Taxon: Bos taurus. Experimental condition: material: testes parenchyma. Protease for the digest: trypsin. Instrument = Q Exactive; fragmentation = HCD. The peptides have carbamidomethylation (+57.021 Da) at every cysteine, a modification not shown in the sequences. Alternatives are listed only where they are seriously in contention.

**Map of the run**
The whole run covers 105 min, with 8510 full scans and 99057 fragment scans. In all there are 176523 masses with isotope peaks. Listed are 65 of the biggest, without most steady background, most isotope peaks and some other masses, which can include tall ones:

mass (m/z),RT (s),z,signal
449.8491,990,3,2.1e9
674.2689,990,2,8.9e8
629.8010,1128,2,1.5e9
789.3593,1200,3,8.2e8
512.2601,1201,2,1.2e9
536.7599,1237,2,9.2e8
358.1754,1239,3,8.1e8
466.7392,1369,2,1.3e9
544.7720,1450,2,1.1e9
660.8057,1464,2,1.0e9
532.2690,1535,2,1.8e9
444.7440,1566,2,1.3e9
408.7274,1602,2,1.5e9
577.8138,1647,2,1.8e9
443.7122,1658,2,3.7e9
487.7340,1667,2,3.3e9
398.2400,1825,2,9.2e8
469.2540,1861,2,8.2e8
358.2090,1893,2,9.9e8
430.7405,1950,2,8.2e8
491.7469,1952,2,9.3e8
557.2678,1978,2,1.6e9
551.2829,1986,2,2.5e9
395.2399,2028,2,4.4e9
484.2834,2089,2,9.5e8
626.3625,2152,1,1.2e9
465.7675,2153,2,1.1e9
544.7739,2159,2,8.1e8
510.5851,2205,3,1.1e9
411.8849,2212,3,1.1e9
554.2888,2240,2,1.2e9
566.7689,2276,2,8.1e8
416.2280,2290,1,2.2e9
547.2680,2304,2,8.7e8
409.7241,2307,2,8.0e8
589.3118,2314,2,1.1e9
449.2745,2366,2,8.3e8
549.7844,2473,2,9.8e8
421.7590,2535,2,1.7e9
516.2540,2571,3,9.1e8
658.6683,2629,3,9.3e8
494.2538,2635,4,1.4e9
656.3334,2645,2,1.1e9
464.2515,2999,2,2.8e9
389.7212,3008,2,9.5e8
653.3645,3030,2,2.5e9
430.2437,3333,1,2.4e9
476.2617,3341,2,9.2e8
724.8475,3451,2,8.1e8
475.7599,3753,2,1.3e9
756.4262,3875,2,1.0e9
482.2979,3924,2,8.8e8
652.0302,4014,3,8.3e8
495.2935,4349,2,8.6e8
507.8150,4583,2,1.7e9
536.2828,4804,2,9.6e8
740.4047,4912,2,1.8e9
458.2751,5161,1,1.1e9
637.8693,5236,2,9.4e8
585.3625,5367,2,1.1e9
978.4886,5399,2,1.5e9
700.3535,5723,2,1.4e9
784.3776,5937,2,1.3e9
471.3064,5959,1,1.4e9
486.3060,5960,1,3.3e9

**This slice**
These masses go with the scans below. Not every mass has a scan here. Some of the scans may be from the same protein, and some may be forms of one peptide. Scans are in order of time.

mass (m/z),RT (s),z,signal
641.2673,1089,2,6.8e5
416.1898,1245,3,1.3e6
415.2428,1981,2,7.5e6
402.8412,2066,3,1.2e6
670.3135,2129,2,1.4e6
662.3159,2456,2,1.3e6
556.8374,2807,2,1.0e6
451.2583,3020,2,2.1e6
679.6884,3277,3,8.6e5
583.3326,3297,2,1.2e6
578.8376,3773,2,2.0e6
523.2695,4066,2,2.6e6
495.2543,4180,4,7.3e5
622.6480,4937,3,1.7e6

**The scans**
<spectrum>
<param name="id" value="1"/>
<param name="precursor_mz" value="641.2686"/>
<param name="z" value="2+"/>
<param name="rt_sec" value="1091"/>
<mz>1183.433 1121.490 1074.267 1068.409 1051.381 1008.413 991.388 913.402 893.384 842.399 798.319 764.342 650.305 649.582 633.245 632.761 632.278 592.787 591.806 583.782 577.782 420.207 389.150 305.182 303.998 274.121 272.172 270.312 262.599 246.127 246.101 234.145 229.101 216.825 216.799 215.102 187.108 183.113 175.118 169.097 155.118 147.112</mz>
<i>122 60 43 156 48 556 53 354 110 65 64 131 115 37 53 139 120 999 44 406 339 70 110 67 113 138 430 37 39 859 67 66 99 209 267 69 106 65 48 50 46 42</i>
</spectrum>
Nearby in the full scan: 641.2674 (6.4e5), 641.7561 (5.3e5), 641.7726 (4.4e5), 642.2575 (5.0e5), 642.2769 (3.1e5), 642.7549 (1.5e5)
First choice: CLDENTEDASK
How sure: high
Peak assignments: 147.11: y1 | 234.15: y2 | 246.13: a2 | 274.12: b2 | 305.18: y3 | 389.15: b3 | 420.21: y4 | 632.76: precursor-NH3 2+ | 650.31: y6 | 764.34: y7 | 893.38: y8 | 991.39: y9-NH3 | 1008.41: y9 | 1121.49: y10

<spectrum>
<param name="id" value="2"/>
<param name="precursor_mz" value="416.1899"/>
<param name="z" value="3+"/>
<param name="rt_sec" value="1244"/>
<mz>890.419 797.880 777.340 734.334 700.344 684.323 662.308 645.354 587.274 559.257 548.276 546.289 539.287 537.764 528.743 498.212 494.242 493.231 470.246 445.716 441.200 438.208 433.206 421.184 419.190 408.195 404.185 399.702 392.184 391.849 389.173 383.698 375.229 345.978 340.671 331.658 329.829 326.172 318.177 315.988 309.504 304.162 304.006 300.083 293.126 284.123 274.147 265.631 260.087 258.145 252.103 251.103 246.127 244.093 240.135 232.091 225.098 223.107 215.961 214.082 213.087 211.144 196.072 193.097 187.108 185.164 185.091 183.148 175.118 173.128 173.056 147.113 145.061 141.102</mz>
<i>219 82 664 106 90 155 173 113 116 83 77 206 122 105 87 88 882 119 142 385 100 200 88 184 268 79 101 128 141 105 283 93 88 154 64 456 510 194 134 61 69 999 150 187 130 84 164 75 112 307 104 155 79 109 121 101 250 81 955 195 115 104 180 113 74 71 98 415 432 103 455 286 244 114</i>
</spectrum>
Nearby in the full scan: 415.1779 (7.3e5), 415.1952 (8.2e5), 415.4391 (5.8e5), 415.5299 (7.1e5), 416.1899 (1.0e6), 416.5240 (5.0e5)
First choice: DGSPLDDKDER
How sure: high
Peak assignments: 145.06: a2 | 173.06: b2 | 175.12: y1 | 183.15: internal PL-CO | 185.09: internal SP | 211.14: internal PL | 232.09: a3 | 260.09: b3 | 265.63: y4-NH3 2+ | 274.15: y4 2+ | 304.16: y2 | 326.17: internal PLD | 329.83: y8 3+ | 331.66: y5 2+ | 389.17: y6 2+ | 419.19: y3 | 441.20: internal PLDD | 445.72: y7 2+ | 494.24: y8 2+ | 537.76: y9 2+ | 662.31: y5 | 684.32: internal PLDDKD | 777.34: y6 | 890.42: y7

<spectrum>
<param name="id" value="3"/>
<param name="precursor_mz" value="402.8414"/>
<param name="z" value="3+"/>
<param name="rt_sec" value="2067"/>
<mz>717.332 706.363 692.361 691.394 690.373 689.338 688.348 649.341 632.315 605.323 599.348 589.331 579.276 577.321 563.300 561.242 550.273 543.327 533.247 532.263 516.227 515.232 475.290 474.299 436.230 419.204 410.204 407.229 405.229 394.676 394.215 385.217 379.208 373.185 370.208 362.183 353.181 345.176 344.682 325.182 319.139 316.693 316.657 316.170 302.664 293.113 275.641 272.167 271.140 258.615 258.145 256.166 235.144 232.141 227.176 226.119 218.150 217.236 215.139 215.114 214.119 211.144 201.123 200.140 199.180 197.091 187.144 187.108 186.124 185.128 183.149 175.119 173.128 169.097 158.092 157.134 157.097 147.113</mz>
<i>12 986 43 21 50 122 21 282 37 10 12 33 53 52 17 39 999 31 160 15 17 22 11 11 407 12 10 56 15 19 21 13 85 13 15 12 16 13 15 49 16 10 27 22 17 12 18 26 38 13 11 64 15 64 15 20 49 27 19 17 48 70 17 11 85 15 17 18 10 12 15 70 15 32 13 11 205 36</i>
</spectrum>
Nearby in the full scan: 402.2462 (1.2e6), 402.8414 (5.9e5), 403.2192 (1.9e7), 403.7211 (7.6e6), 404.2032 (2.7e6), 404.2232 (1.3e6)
First choice: no peptide assigned
A peptide near this m/z would explain some peaks: VGVNGFGR (2+, m/z 403.22): 157.10: b2 | 175.12: y1 | 232.14: y2 | 256.17: b3 | 370.21: b4 | 379.21: y3 | 436.23: y4 | 550.27: y5 | 649.34: y6 | 706.36: y7

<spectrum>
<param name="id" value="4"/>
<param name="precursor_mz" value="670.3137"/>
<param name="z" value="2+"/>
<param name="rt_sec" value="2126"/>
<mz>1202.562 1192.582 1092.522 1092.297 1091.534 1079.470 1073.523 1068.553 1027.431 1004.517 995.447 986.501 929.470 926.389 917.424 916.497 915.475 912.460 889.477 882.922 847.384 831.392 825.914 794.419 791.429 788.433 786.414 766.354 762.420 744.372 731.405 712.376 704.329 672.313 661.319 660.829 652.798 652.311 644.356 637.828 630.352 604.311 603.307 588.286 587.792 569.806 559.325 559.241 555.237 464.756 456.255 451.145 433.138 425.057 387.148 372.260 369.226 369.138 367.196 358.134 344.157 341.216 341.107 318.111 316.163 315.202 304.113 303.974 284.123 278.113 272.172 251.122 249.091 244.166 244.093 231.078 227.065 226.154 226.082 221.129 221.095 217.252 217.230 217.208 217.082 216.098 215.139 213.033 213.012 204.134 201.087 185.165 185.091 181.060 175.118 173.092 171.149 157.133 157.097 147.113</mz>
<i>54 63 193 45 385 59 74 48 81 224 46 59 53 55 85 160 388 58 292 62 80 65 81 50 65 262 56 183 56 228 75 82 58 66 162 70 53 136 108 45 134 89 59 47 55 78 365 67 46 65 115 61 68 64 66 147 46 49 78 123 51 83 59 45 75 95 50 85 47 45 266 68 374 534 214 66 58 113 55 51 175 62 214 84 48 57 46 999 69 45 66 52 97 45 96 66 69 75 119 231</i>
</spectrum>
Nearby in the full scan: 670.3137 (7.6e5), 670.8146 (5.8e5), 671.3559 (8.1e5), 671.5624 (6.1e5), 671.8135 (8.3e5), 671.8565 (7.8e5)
First choice: M[+15.9949]TSDTGTAPFAPK
How sure: high
Peak assignments: 147.11: y1 | 185.09: b2-CH4SO | 221.10: a2 | 226.15: y2-H2O | 231.08: b2-H2O | 244.17: y2 | 249.09: b2 | 304.11: internal TSD | 315.20: y3 | 316.16: internal APF | 318.11: b3-H2O | 387.15: b4-CH4SO | 433.14: b4-H2O | 451.15: b4 | 559.33: y5 | 587.79: y12-H2O 2+ | 588.29: y12-NH3 2+ | 630.35: y6 | 661.32: precursor-H2O 2+ | 731.41: y7 | 788.43: y8 | 889.48: y9 | 986.50: y10-H2O | 1004.52: y10 | 1073.52: y11-H2O | 1091.53: y11 | 1192.58: y12

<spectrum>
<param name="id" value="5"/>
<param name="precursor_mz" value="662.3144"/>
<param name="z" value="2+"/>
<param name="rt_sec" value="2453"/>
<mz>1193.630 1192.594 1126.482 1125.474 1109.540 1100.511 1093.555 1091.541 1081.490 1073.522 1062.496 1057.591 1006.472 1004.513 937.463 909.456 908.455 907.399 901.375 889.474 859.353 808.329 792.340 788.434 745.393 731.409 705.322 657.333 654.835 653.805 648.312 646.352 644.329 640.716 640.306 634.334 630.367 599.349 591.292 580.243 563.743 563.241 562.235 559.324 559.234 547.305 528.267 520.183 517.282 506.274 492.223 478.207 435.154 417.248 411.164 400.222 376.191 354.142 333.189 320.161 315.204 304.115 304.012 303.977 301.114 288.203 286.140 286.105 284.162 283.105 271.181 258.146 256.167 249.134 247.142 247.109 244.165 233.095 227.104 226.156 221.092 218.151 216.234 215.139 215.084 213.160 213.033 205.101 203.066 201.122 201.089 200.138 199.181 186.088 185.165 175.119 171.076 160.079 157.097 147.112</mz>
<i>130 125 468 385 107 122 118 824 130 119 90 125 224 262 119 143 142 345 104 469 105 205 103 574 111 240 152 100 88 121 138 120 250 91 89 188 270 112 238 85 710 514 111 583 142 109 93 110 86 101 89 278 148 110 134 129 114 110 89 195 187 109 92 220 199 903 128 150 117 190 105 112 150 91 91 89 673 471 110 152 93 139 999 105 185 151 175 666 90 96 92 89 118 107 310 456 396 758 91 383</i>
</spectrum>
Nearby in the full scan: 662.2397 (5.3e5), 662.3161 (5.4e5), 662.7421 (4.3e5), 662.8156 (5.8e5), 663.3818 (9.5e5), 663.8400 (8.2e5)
Relative to scan 4, this peptide measures about 16.00 Da lighter. Recurring here: that scan's y5, y6, y7, y8, y9, y10, y11 and y12. Moved by the same mass: scan 4's b2 to 233.10, b4 to 435.15.
First choice: MTSDTGTAPFAPK
How sure: high
Peak assignments: 147.11: y1 | 205.10: a2 | 215.08: b2-H2O | 226.16: y2-H2O | 233.10: b2 | 244.17: y2 | 286.11: internal TSD-H2O | 304.12: internal TSD | 315.20: y3 | 435.15: b4 | 559.32: y5 | 630.37: y6 | 653.81: precursor-NH3 2+ | 731.41: y7 | 788.43: y8 | 889.47: y9 | 1004.51: y10 | 1073.52: y11-H2O | 1091.54: y11 | 1192.59: y12

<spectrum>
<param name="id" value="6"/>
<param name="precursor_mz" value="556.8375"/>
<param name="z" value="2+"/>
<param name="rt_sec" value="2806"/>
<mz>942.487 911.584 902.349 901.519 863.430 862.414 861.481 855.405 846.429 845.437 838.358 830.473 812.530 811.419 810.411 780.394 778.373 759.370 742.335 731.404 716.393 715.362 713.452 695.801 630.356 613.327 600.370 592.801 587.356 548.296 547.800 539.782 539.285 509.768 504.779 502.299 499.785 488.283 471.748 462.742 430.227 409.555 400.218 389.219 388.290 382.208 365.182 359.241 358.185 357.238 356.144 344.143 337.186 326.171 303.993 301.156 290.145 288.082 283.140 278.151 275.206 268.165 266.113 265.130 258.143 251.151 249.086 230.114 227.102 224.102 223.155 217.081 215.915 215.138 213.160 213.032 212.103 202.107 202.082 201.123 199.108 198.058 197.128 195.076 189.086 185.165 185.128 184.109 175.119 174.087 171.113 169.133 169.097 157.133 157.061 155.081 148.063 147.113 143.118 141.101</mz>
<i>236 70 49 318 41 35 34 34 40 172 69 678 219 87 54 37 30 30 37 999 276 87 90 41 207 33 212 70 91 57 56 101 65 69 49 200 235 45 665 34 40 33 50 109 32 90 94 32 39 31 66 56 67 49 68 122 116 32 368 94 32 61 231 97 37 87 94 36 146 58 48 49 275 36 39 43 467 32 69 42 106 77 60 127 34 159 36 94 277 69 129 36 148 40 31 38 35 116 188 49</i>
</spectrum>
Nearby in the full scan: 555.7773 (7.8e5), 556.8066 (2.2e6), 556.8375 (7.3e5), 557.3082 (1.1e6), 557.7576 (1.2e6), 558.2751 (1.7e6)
First choice: NSVVIPDLKK
How sure: fairly high
Peak assignments: 147.11: y1 | 174.09: a2 | 202.08: b2 | 275.21: y2 | 283.14: b3-H2O | 301.16: b3 | 382.21: b4-H2O | 388.29: y3 | 400.22: b4 | 600.37: y5 | 713.45: y6 | 812.53: y7 | 911.58: y8
Probably mixed in: AVPEEVELAR (2+, m/z 556.80): 171.11: b2 | 175.12: y1 | 268.17: b3 | 359.24: y3 | 488.28: y4 | 716.39: y6 | 845.44: y7 | 942.49: y8

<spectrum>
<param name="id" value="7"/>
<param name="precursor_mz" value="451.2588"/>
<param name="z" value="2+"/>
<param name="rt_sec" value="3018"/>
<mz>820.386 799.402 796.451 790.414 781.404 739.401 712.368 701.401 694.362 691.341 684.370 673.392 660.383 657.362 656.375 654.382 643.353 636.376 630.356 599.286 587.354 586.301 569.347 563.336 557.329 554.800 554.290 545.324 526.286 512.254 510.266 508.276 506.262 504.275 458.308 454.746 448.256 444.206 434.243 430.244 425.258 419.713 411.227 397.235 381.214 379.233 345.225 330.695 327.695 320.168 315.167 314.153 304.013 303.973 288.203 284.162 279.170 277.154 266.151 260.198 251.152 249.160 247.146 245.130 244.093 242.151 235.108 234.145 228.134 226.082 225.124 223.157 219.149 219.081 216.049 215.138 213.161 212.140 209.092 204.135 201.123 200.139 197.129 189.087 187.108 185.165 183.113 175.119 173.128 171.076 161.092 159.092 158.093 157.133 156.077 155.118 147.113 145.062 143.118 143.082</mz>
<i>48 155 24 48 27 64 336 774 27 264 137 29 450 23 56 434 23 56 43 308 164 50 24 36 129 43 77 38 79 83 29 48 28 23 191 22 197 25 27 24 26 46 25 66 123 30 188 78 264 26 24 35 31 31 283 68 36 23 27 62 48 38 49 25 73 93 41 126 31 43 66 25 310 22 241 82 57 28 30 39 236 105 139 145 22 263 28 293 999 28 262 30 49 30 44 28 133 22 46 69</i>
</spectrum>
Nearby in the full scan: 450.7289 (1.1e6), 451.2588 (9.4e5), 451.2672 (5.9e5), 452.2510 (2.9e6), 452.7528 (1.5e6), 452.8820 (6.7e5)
First choice: SLNELGLR
How sure: high
Peak assignments: 158.09: y1-NH3 | 173.13: a2 | 175.12: y1 | 183.11: b2-H2O | 201.12: b2 | 288.20: y2 | 315.17: b3 | 345.23: y3 | 444.21: b4 | 458.31: y4 | 569.35: y5-H2O | 587.35: y5 | 684.37: y6-NH3 | 701.40: y6
Probably mixed in: TSLSMFSK (2+, m/z 450.73): 147.11: y1 | 189.09: b2 | 234.15: y2 | 381.21: y3 | 512.25: y4 | 599.29: y5 | 712.37: y6 | 799.40: y7

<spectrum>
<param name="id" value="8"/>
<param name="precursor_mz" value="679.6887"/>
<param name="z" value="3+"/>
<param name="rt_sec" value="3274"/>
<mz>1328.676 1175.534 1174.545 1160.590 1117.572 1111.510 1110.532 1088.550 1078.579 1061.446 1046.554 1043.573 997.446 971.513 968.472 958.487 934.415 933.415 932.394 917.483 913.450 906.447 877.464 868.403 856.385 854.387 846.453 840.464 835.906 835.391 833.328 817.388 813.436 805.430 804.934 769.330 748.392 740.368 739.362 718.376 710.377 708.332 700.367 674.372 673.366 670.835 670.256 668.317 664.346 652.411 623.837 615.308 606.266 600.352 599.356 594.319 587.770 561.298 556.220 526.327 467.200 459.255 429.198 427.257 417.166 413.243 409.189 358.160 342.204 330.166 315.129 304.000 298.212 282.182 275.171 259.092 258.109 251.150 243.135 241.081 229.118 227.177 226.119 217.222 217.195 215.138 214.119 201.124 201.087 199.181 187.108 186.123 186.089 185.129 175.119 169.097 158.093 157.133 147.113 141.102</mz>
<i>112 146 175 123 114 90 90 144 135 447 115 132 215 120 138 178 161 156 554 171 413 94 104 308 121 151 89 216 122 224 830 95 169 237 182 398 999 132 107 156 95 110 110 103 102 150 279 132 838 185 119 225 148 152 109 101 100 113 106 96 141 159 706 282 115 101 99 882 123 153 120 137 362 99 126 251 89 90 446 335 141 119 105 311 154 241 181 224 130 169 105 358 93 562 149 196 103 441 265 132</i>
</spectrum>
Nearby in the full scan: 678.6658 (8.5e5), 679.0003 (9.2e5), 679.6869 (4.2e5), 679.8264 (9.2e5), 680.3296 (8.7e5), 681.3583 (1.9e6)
First choice: [+42.0106]-SEVALPAPAASTSPEKPSAGK
How sure: high
Peak assignments: 147.11: y1 | 186.12: y2-H2O | 187.11: y2-NH3 | 241.08: b2-H2O | 259.09: b2 | 275.17: y3 | 282.18: internal ALP | 330.17: a3 | 358.16: b3 | 413.24: internal EVAL | 429.20: b4 | 459.26: y5 | 664.35: y14 2+ | 710.38: b7 | 748.39: y16 2+ | 804.93: y17 2+ | 805.43: y17 2+ M+1 | 813.44: y8 | 1088.55: y11
Probably mixed in: ALLEVYNM[+15.9949]M[+15.9949]SR (2+, m/z 679.83): 175.12: y1 | 185.13: b2 | 298.21: b3 | 409.19: y3 | 427.26: b4 | 526.33: b5 | 556.22: y4 | 833.33: y6 | 932.39: y7 | 1061.45: y8

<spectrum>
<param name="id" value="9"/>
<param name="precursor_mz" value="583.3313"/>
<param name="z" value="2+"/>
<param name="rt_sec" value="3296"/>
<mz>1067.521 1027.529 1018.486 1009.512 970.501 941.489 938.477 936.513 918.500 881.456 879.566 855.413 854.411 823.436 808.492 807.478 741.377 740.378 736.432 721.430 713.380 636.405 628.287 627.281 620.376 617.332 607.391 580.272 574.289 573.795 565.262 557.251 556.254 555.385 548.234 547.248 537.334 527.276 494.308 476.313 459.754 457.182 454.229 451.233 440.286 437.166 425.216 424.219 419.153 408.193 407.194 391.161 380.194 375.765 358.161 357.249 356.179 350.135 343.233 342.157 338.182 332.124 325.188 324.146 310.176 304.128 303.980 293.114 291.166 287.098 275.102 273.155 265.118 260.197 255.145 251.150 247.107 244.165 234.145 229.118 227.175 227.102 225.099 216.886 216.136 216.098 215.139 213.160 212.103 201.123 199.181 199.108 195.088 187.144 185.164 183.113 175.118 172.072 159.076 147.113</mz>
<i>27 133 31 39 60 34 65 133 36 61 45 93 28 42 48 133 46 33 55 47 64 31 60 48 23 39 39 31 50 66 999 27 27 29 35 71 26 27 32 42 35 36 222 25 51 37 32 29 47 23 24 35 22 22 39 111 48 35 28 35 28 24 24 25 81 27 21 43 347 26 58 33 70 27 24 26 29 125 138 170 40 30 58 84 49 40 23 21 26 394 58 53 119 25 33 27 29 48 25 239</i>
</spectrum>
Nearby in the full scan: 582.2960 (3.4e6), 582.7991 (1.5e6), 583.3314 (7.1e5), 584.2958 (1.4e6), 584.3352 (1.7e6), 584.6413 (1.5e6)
First choice: GNDPNIVIVPK
How sure: fairly high
Peak assignments: 147.11: y1 | 172.07: b2 | 244.17: y2 | 287.10: b3 | 343.23: y3 | 440.29: y8 2+ | 555.39: y5 | 823.44: b8 | 879.57: y8
Probably mixed in: HGFDVALNYK (2+, m/z 582.30): 195.09: b2 | 310.18: y2 | 342.16: b3 | 424.22: y3 | 457.18: b4 | 556.25: b5 | 854.41: b8

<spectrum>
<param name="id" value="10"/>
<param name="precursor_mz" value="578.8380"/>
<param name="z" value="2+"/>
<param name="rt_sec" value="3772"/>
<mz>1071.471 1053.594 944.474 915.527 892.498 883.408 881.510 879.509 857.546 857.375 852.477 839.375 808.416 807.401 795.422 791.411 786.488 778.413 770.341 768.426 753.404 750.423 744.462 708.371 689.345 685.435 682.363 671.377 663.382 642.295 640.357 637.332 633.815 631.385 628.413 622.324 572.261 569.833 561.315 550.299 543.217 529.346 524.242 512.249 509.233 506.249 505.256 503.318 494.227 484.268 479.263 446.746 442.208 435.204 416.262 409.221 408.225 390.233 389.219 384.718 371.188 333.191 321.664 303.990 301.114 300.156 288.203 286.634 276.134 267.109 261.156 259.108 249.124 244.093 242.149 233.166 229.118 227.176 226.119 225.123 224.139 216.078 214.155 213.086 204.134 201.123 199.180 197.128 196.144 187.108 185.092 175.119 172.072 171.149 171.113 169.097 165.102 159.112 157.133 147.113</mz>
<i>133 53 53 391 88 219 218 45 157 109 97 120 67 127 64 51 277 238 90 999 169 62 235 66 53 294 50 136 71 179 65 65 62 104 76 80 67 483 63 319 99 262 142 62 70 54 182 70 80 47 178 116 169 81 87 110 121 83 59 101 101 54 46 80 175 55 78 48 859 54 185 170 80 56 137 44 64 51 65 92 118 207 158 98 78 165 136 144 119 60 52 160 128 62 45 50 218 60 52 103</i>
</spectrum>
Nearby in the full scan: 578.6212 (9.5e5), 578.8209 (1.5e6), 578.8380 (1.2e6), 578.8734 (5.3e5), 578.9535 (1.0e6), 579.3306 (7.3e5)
First choice: QLETGVLQIR
How sure: high
Peak assignments: 175.12: y1 | 214.16: a2 | 224.14: b2-H2O | 225.12: b2-NH3 | 242.15: b2 | 288.20: y2 | 416.26: y3 | 529.35: y4 | 569.83: precursor-H2O 2+ | 628.41: y5 | 685.44: y6 | 786.49: y7 | 915.53: y8
Probably mixed in: FEEHVQSVDIAAFNK (3+, m/z 578.62): 147.11: y1 | 261.16: y2 | 408.23: y3 | 479.26: y4 | 543.22: b4 | 550.30: y5 | 663.38: y6 | 778.41: y7 | 857.38: b7 | 1071.47: b9

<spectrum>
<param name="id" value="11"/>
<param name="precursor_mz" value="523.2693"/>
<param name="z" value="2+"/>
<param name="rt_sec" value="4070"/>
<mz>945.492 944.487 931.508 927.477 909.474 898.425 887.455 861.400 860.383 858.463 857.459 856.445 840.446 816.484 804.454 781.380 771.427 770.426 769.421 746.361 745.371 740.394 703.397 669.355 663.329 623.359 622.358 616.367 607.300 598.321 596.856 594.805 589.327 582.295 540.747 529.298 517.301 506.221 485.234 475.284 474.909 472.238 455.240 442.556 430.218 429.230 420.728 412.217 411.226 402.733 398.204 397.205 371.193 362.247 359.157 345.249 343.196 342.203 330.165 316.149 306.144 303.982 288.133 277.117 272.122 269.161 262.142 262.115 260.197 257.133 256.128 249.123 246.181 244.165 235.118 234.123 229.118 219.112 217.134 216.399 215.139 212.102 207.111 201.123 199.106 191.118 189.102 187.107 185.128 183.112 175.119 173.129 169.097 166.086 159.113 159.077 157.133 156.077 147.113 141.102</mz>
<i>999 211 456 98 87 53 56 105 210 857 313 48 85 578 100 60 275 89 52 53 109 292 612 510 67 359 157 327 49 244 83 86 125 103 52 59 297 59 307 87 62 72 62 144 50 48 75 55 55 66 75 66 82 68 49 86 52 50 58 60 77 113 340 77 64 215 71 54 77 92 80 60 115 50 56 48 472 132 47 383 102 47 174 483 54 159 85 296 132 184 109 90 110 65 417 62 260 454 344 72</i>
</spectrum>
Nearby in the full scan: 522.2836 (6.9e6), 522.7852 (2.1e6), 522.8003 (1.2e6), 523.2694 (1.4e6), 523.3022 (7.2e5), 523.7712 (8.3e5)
First choice: NPMDLNTIK
How sure: low
Peak assignments: 147.11: y1 | 212.10: b2 | 260.20: y2 | 343.20: y6-H2O 2+ | 475.28: y4 | 703.40: y6

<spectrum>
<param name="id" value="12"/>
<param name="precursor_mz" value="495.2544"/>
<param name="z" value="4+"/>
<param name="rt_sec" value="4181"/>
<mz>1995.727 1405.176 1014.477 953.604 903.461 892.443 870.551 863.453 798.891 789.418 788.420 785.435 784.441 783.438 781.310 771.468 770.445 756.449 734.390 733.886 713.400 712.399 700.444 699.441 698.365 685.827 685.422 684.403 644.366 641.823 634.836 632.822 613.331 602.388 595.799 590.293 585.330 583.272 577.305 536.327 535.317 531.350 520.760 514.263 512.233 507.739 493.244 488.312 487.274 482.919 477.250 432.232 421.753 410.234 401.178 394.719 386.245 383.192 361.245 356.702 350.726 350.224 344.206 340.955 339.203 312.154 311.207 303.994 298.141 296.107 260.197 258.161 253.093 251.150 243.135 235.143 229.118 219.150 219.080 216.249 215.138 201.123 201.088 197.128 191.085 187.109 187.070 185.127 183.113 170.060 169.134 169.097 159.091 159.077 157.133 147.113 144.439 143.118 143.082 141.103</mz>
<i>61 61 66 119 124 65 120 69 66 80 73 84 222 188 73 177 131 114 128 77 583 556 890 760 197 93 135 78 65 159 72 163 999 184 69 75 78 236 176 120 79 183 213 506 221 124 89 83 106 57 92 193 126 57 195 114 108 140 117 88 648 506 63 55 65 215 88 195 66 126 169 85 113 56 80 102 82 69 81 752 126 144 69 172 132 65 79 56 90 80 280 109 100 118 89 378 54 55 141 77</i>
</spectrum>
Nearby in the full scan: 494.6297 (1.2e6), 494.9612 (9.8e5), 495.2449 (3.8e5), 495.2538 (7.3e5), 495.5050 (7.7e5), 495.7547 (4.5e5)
First choice: PVDAEALELHDYHDIIK
How sure: high
Peak assignments: 147.11: y1 | 169.13: a2 | 197.13: b2 | 260.20: y2 | 312.15: b3 | 383.19: b4 | 394.72: y6 2+ | 488.31: y4 | 512.23: b5 | 520.76: y8 2+ | 577.31: y9 2+ | 583.27: b6 | 595.80: b11 2+ | 632.82: y10-H2O 2+ | 641.82: y10 2+ | 698.37: y11 2+ | 733.89: y12 2+ | 734.39: y12 2+ M+1 | 788.42: y6 | 903.46: y7

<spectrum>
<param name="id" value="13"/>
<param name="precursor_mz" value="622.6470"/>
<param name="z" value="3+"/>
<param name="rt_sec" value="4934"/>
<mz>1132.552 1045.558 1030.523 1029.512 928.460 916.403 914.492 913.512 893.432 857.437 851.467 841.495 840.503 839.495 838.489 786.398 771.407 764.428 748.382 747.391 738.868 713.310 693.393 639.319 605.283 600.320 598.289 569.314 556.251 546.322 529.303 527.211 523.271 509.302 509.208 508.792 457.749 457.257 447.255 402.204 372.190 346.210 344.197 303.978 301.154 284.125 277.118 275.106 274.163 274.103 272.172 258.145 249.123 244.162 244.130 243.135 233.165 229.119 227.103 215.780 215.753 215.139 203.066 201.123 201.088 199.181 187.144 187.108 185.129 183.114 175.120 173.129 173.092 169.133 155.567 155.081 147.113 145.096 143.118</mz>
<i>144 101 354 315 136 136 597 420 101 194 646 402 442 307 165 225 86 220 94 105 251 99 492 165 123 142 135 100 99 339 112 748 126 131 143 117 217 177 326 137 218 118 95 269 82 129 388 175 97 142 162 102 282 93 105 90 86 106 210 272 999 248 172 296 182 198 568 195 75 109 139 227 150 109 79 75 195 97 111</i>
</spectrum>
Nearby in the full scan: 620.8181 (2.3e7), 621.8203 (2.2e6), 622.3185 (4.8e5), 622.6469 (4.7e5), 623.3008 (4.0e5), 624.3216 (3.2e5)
First choice: EFLPEGQDVSAFVTAQK
How sure: high
Peak assignments: 147.11: y1 | 249.12: a2 | 258.15: y2-NH3 | 277.12: b2 | 284.13: internal PEG | 346.21: y3 | 372.19: b3-H2O | 447.26: y4 | 527.21: internal PEGQD | 529.30: y5-NH3 | 546.32: y5 | 598.29: b5-H2O | 693.39: y6 | 738.87: y14 2+ | 764.43: y7 | 786.40: y15-H2O 2+ | 851.47: y8 | 916.40: b8

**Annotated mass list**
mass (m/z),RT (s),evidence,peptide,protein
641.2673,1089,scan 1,CLDENTEDASK,COA6
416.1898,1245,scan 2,DGSPLDDKDER,ROBO1
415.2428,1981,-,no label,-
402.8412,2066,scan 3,no label,-
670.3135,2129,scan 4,M[+15.9949]TSDTGTAPFAPK,COBLL1
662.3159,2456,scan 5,MTSDTGTAPFAPK,COBLL1
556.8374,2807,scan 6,NSVVIPDLKK,ROBO1
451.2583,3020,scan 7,SLNELGLR,COBLL1
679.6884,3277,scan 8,[+42.0106]-SEVALPAPAASTSPEKPSAGK,H1-1
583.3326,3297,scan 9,GNDPNIVIVPK,PRRC2B
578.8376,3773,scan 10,QLETGVLQIR,ROBO1
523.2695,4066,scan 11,NPMDLNTIK (uncertain),"a variant or close relative of BRD4, if the peptide is right"
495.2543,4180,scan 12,PVDAEALELHDYHDIIK,a variant or close relative of BRD4
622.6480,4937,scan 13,EFLPEGQDVSAFVTAQK,EIF4G1

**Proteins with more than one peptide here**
- Scans 2, 6 and 10: 3 peptides of Roundabout guidance receptor 1 (ROBO1, A0AAA9SYD9). These scans cover residues 207-217, 507-516 and 737-746 of its 1653 residues.
- Scans 4, 5 and 7: 2 peptides of Cordon-bleu WH2 repeat protein like 1 (COBLL1, A0A3Q1NNE9). These scans cover residues 232-239 and 907-919 of its 1213 residues.